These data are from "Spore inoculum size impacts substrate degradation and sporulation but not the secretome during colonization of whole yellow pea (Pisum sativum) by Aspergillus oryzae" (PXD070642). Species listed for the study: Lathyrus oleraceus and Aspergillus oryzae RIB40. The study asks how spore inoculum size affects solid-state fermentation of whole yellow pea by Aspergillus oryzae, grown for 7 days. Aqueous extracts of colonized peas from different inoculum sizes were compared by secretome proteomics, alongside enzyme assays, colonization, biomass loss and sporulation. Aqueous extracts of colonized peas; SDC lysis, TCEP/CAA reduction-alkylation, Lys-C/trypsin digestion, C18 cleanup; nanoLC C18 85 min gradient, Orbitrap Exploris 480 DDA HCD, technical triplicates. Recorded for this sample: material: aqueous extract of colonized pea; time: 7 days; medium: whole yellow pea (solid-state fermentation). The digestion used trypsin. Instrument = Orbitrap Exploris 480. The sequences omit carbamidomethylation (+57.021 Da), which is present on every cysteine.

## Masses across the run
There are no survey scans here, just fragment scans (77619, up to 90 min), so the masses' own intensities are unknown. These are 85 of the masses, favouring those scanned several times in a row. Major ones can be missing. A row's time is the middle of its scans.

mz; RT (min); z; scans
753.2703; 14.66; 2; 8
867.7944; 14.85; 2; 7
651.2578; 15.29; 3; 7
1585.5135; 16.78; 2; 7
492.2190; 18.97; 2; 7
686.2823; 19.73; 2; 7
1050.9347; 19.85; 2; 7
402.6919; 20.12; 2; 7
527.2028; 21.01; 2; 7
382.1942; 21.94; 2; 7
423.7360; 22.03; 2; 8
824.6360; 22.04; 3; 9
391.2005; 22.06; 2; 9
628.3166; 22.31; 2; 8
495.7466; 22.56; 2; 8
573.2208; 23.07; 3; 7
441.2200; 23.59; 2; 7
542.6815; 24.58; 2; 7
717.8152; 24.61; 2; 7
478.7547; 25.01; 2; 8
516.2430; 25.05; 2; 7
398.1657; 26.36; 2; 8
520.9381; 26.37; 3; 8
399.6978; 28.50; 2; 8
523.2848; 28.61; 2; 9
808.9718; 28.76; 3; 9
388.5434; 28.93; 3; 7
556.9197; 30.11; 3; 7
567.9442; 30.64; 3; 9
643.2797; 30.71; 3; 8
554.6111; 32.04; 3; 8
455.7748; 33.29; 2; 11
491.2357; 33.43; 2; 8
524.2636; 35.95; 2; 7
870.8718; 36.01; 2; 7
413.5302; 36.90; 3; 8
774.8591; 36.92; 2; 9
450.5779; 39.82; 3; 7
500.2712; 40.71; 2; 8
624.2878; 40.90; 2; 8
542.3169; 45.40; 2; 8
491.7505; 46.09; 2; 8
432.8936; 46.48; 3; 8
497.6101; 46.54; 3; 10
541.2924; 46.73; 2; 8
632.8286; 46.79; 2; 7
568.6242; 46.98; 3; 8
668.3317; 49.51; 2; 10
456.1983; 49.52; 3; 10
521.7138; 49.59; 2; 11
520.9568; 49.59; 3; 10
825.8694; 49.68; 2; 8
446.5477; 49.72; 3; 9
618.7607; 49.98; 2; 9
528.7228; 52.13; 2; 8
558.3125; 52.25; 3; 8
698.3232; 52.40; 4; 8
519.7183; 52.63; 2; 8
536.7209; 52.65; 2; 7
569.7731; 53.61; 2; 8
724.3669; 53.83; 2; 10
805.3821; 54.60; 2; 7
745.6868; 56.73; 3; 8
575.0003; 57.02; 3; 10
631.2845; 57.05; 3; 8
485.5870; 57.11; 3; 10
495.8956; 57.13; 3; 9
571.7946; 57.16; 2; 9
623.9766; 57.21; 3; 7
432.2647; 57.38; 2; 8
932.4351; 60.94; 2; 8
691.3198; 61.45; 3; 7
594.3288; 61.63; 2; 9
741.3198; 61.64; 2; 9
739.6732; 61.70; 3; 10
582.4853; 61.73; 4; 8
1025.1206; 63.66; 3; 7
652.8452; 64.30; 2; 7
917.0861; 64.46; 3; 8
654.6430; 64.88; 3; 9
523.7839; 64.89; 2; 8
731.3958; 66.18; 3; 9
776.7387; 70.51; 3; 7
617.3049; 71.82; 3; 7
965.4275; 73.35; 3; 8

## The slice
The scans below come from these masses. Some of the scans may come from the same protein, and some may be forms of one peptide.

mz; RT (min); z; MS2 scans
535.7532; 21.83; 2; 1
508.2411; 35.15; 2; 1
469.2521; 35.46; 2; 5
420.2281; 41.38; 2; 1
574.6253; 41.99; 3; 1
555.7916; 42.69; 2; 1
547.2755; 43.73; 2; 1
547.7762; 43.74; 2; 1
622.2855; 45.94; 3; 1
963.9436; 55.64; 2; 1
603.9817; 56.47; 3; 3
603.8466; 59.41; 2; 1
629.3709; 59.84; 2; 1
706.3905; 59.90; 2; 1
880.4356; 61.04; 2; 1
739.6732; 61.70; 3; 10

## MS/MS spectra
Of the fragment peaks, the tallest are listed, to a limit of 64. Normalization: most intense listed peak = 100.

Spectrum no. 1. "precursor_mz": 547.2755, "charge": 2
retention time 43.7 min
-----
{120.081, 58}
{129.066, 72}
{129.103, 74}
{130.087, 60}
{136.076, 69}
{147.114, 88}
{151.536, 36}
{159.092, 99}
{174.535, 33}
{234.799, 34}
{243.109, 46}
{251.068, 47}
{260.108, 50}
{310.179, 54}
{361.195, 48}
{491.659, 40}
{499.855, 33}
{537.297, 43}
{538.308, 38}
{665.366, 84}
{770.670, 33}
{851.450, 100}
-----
Assigned peaks: 147.11 y1+, 310.18 y2+, 537.30 y4+, 665.37 y5+, 851.45 y6+, 129.07 b2+, 243.11 b3+, 129.10 y1-H2O+, 130.09 y1-NH3+, 136.08 Imm-Y, 159.09 Imm-W
Candidates, best first:
  AGNWQNLYK (very strong, 99%)

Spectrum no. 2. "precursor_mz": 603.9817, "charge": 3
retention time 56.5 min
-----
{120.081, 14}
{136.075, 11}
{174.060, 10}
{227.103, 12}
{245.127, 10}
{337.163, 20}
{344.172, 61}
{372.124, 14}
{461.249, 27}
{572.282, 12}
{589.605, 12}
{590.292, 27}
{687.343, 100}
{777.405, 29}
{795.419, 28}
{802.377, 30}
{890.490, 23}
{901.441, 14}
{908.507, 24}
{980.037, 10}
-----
Assigned peaks: 461.25 y4+, 590.29 y5+, 687.34 y6+, 344.17 y6++, 802.38 y7+, 901.44 y8+, 337.16 b3+, 795.42 b7+, 908.51 b8+, 245.13 y2-NH3+, 572.28 y5-H2O+, 777.41 b7-H2O+, 890.49 b8-H2O+, 227.10 int(PE), 120.08 Imm-F
Candidates, best first:
  AQHPFLTIVDPEAQSR isolated at M+1 (strong, 90%)

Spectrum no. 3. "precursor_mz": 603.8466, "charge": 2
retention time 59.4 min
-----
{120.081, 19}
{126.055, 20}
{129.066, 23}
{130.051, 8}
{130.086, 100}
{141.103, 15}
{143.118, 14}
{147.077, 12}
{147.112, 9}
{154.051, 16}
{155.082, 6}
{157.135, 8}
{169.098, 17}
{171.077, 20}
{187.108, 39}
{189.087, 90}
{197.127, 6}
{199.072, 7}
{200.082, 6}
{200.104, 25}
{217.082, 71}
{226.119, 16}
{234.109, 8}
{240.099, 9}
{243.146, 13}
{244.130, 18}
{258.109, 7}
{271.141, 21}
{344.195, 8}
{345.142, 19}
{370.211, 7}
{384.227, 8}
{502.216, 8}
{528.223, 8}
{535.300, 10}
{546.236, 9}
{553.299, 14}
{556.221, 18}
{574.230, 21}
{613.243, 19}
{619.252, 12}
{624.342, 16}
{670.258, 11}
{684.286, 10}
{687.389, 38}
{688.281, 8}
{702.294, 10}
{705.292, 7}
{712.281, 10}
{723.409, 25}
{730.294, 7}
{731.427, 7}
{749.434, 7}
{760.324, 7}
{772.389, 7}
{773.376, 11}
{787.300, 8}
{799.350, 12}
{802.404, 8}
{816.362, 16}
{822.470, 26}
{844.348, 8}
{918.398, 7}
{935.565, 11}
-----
Assigned peaks: 147.11 y1+, 553.30 y5+, 624.34 y6+, 723.41 y7+, 822.47 y8+, 935.57 y9+, 129.07 b2+, 200.10 b3+, 271.14 b4+, 384.23 b5+, 130.09 y1-NH3+, 243.15 a4+, 120.08 Imm-F
Candidates, best first:
  GAAALVVAGFTTK isolated at M+1 (very strong, 99%)

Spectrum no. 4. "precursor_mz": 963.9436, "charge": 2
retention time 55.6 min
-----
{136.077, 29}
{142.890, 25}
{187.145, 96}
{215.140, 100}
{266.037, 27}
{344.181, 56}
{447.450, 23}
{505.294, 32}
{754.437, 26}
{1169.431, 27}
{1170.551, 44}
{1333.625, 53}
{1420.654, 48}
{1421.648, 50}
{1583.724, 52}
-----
Assigned peaks: 505.29 y5+, 1170.55 y10+, 1333.63 y11+, 1420.65 y12+, 1583.72 y13+, 215.14 b2+, 344.18 b3+, 187.15 a2+, 136.08 Imm-Y, 1421.65 y12+ isotope
Candidates, best first:
  TLEYSYNDYCLSTVAK (strong, 90%)

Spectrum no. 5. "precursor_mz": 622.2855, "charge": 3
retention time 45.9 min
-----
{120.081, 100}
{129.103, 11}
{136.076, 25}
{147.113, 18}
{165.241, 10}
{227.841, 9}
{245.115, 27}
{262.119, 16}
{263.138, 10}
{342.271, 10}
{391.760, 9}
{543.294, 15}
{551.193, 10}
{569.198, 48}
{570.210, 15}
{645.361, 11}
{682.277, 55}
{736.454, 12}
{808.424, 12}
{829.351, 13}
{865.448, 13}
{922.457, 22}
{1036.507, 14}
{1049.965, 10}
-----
Assigned peaks: 147.11 y1+, 645.36 y5+, 808.42 y6+, 865.45 y7+, 922.46 y8+, 1036.51 y9+, 569.20 b6+, 682.28 b7+, 829.35 b8+, 129.10 y1-H2O+, 551.19 b6-H2O+, 262.12 int(FN), 120.08 Imm-F, 136.08 Imm-Y
Candidates, best first:
  HGGDSDIFNGGYEQLQK (very strong, 99%)

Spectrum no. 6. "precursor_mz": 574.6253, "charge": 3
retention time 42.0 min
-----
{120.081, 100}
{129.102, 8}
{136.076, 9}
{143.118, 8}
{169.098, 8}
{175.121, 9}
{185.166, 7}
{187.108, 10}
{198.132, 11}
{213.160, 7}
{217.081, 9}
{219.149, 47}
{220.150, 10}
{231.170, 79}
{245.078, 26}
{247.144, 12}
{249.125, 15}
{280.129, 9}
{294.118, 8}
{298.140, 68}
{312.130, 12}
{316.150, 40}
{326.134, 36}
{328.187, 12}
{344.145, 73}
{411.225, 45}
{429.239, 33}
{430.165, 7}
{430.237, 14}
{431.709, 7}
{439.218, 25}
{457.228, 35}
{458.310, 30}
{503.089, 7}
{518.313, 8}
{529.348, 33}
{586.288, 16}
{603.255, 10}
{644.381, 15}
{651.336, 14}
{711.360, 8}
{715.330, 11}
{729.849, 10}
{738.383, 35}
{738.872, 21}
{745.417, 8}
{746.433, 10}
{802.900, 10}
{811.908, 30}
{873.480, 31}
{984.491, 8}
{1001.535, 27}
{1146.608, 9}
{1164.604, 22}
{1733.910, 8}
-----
Assigned peaks: 175.12 y1+, 458.31 y4+, 529.35 y5+, 644.38 y6+, 745.42 y7+, 873.48 y9+, 1001.54 y10+, 1164.60 y11+, 651.34 y12++, 811.91 y15++, 247.14 b2+, 1146.61 y11-H2O+, 729.85 y14-NH3++, 802.90 y15-H2O++, 219.15 a2+, 294.12 int(SSH-H2O), 312.13 int(SSH), 120.08 Imm-F, 136.08 Imm-Y, 220.15 a2+ isotope
Candidates, best first:
  VFSSHYQGATDAGLIR (very strong, 99%)

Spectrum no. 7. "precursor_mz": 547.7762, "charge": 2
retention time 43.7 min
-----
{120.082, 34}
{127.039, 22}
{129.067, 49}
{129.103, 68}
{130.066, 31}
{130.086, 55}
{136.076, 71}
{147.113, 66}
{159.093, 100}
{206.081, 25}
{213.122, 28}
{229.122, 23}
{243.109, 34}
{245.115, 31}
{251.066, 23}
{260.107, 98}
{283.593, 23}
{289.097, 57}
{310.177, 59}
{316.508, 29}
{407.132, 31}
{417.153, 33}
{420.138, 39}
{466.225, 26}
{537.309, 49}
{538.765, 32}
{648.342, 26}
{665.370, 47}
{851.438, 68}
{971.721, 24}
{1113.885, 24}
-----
Assigned peaks: 147.11 y1+, 310.18 y2+, 537.31 y4+, 665.37 y5+, 851.44 y6+, 129.07 b2+, 243.11 b3+, 129.10 y1-H2O+, 130.09 y1-NH3+, 648.34 y5-NH3+, 538.77 precursor-NH3++, 136.08 Imm-Y, 159.09 Imm-W
Candidates, best first:
  AGNWQNLYK isolated at M+1 (very strong, 99%)

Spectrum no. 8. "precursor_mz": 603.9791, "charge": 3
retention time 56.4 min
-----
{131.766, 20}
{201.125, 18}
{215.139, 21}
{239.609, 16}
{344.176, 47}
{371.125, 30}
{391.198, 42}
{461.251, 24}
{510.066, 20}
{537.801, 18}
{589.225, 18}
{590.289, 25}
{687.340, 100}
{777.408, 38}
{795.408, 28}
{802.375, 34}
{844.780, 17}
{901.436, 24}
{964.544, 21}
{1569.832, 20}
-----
Assigned peaks: 461.25 y4+, 590.29 y5+, 687.34 y6+, 344.18 y6++, 802.38 y7+, 901.44 y8+, 795.41 b7+, 777.41 b7-H2O+, 215.14 int(LT)
Candidates, best first:
  AQHPFLTIVDPEAQSR isolated at M+1 (strong, 90%)

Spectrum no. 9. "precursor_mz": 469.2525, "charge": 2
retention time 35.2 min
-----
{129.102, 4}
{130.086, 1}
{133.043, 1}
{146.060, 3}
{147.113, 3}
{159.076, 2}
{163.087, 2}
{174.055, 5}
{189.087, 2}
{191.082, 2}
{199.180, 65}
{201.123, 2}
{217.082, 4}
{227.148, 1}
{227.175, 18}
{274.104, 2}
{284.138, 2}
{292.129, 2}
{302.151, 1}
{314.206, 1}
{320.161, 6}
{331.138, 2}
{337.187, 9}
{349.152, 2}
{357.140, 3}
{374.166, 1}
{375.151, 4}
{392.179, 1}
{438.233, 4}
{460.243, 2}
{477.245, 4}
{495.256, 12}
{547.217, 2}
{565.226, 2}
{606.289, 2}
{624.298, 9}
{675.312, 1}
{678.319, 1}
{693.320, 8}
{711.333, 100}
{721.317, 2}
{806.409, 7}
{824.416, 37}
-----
Assigned peaks: 147.11 y1+, 624.30 y6+, 711.33 y7+, 824.42 y8+, 227.18 b2+, 314.21 b3+, 129.10 y1-H2O+, 130.09 y1-NH3+, 606.29 y6-H2O+, 693.32 y7-H2O+, 806.41 y8-H2O+, 199.18 a2+, 460.24 precursor-H2O++, 201.12 int(LS)
Candidates, best first:
  LLSFAGSDK (moderate, 70%)
  other (very weak, 30%)

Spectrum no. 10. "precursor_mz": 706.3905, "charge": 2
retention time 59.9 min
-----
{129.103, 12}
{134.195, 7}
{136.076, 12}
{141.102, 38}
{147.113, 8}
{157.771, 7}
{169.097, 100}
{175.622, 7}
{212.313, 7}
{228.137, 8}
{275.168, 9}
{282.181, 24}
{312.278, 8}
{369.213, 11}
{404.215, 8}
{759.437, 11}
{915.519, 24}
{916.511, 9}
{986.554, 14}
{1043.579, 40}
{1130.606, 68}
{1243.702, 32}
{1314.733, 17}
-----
Assigned peaks: 147.11 y1+, 275.17 y3+, 404.22 y4+, 759.44 y7+, 915.52 y9+, 986.55 y10+, 1043.58 y11+, 1130.61 y12+, 1243.70 y13+, 1314.73 y14+, 169.10 b2+, 282.18 b3+, 369.21 b4+, 129.10 y1-H2O+, 141.10 a2+, 228.14 int(AGV)
Candidates, best first:
  PAISGAGVELLEGAK (very strong, 99%)

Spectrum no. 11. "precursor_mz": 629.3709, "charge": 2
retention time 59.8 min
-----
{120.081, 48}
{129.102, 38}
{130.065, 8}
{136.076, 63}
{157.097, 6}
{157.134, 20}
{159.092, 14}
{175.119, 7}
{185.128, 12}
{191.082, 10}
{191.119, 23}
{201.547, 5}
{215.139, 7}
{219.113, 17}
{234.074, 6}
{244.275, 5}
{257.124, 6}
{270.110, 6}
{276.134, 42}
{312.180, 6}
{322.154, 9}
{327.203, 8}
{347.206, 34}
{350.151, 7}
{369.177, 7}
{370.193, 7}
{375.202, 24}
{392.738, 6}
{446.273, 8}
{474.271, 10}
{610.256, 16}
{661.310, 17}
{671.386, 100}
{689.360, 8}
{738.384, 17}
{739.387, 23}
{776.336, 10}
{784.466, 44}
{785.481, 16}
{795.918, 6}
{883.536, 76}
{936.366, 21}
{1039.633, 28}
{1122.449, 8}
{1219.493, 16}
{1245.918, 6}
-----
Assigned peaks: 175.12 y1+, 671.39 y6+, 784.47 y7+, 392.74 y7++, 883.54 y8+, 1039.63 y10+, 219.11 b2+, 276.13 b3+, 375.20 b4+, 474.27 b5+, 191.12 a2+, 347.21 a4+, 446.27 a5+, 215.14 int(TL), 327.20 int(AGVV), 120.08 Imm-F
Candidates, best first:
  FAGVVLPGQTLR (very strong, 99%)
Probable co-eluting peptide: GVYWCPWCDGYEHR [z=3] - 157.10 b2+, 312.18 y2+, 776.34 y6+, 936.37 y7+, 1122.45 y8+, 1219.49 y9+

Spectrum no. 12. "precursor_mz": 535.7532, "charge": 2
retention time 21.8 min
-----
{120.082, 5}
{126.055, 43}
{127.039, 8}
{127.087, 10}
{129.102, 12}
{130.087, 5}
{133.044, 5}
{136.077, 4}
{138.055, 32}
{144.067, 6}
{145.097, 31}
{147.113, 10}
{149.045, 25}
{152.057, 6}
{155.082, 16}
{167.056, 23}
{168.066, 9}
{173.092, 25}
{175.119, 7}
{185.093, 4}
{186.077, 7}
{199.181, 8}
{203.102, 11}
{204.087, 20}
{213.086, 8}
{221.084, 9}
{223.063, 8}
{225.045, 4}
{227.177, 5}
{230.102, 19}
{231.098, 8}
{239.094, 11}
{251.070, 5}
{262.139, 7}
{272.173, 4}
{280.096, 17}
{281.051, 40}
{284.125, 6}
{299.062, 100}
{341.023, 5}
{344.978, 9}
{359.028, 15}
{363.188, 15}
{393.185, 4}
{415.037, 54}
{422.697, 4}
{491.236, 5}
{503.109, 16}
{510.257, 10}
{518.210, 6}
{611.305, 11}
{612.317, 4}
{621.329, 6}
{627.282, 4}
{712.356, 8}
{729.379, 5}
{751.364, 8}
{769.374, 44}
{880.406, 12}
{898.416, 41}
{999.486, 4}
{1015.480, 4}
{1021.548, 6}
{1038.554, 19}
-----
Assigned peaks: 147.11 y1+, 262.14 y2+, 363.19 y3+, 510.26 y4+, 611.31 y5+, 712.36 y6+, 769.37 y7+, 898.42 y8+, 173.09 b2+, 129.10 y1-H2O+, 130.09 y1-NH3+, 751.36 y7-H2O+, 880.41 y8-H2O+, 491.24 y9-H2O++, 155.08 b2-H2O+, 284.13 b3-H2O+, 145.10 a2+, 120.08 Imm-F
Candidates, best first:
  ATEGTTFTDK (very strong, 99%)

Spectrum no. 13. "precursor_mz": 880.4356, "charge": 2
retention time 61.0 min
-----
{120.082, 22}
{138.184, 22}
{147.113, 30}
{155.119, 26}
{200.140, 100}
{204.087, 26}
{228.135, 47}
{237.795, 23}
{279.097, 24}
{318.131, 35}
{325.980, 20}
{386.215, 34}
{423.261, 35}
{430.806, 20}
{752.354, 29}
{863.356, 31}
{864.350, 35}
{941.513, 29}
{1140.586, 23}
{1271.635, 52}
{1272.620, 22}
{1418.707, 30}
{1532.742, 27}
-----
Assigned peaks: 147.11 y1+, 423.26 y3+, 941.51 y7+, 1271.64 y10+, 1418.71 y11+, 1532.74 y12+, 228.14 b2+, 200.14 a2+, 120.08 Imm-F
Candidates, best first:
  NINFDNTYQNIYIK (strong, 90%)

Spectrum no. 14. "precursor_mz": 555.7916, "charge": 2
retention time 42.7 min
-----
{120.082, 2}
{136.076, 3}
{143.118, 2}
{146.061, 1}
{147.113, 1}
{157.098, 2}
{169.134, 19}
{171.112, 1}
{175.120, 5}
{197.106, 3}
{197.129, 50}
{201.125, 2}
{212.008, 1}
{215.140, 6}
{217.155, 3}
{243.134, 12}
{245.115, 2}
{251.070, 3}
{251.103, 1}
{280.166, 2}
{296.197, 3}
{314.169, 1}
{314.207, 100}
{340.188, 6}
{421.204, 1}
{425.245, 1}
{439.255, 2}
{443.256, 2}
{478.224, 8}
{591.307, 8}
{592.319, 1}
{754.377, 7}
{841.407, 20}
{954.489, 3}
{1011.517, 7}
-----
Assigned peaks: 175.12 y1+, 478.22 y4+, 591.31 y5+, 754.38 y6+, 841.41 y7+, 421.20 y7++, 954.49 y8+, 1011.52 y9+, 157.10 b2+, 136.08 Imm-Y
Candidates, best first:
  VGISYISTDR (very strong, 99%)

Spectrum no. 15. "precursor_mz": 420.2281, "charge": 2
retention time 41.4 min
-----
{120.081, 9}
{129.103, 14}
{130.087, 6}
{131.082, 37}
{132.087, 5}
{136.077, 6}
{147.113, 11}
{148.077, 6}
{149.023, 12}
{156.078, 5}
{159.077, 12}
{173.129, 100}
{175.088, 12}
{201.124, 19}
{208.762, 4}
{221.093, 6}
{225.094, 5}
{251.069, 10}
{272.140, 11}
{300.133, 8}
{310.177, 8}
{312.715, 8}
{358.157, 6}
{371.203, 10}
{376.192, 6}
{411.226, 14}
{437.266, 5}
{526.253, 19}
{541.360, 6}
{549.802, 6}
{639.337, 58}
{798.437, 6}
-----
Assigned peaks: 147.11 y1+, 310.18 y2+, 411.23 y3+, 526.25 y4+, 639.34 y5+, 201.12 b2+, 129.10 y1-H2O+, 130.09 y1-NH3+, 173.13 a2+, 136.08 Imm-Y
Candidates, best first:
  SLLDTYK (very strong, 99%)

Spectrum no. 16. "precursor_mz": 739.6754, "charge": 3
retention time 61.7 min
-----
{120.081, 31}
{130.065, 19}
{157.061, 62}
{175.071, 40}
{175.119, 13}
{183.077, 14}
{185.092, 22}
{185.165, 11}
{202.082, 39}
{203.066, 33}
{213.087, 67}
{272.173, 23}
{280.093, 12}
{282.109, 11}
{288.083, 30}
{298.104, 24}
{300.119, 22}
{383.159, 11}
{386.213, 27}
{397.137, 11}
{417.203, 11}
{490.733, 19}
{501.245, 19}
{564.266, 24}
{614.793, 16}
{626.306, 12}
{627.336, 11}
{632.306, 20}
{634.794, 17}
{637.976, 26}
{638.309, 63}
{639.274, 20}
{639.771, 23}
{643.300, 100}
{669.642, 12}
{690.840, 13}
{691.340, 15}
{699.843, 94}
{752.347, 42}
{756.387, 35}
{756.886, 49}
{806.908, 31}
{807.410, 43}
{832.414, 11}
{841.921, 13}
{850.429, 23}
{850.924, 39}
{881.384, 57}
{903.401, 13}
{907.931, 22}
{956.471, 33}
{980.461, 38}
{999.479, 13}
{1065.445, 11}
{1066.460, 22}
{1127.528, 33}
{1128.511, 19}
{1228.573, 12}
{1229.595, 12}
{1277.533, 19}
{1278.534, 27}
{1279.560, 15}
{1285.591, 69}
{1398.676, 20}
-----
Assigned peaks: nothing assigned
Candidates, best first: no peptide assigned

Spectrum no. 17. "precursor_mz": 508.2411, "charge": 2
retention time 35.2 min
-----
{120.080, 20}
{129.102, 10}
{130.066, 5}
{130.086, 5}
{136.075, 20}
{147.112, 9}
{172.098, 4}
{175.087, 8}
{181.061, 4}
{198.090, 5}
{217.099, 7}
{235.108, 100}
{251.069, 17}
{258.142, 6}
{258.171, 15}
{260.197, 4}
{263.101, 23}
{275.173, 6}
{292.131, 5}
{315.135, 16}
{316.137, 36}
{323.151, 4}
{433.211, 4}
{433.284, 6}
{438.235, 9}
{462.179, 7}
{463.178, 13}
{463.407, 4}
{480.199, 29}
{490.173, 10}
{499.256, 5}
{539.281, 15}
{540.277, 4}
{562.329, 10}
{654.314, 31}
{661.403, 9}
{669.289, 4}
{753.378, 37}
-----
Assigned peaks: 147.11 y1+, 275.17 y2+, 438.24 y3+, 539.28 y4+, 654.31 y5+, 753.38 y6+, 263.10 b2+, 129.10 y1-H2O+, 130.09 y1-NH3+, 258.14 y2-NH3+, 235.11 a2+, 292.13 int(YQ), 120.08 Imm-F, 136.08 Imm-Y
Candidates, best first:
  DFVDTYQK (very strong, 99%)

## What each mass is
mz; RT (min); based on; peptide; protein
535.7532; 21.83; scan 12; ATEGTTFTDK; N,O-diacetylmuramidase (Q2UIH6)
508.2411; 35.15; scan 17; DFVDTYQK; N,O-diacetylmuramidase (Q2UIH6)
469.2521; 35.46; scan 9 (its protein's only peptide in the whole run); LLSFAGSDK (uncertain); Uncharacterized protein (A0A9D5B9S7), if the peptide is right (rests on one peptide)
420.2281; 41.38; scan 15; SLLDTYK; DNA, SC005 (Q2UT41)
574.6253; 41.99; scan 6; VFSSHYQGATDAGLIR; N,O-diacetylmuramidase (Q2UIH6)
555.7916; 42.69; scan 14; VGISYISTDR; DNA, SC005 (Q2UT41)
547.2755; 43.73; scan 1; AGNWQNLYK; DNA, SC005 (Q2UT41)
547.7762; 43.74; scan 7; AGNWQNLYK isolated at M+1; DNA, SC005 (Q2UT41)
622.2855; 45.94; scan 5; HGGDSDIFNGGYEQLQK; N,O-diacetylmuramidase (Q2UIH6)
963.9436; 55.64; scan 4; TLEYSYNDYCLSTVAK; DNA, SC005 (Q2UT41)
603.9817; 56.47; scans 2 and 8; AQHPFLTIVDPEAQSR isolated at M+1; DNA, SC005 (Q2UT41)
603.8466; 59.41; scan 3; GAAALVVAGFTTK isolated at M+1; Peroxisomal hydratase-dehydrogenase-epimerase (Q2U0S3)
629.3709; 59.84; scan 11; FAGVVLPGQTLR; Peroxisomal hydratase-dehydrogenase-epimerase (Q2U0S3)
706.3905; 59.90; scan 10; PAISGAGVELLEGAK; Peroxisomal hydratase-dehydrogenase-epimerase (Q2U0S3)
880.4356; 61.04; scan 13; NINFDNTYQNIYIK; DNA, SC005 (Q2UT41)
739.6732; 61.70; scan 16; not assigned; -

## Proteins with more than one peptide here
- Scans 1, 2, 4, 7, 8, 13, 14 and 15: 6 peptides of DNA, SC005 (AO090005000167, Q2UT41). These scans cover residues 280-289, 378-393, 397-403, 498-513, 527-535 and 724-737 of its 788 residues.
- Scans 3, 10 and 11: 3 peptides of Peroxisomal hydratase-dehydrogenase-epimerase (AO090011000326, Q2U0S3). These scans cover residues 721-733, 850-861 and 883-897 of its 900 residues.
- Scans 5, 6, 12 and 17: 4 peptides of N,O-diacetylmuramidase (AO090023000052, Q2UIH6). These scans cover residues 52-77, 140-147 and 209-225 of its 230 residues.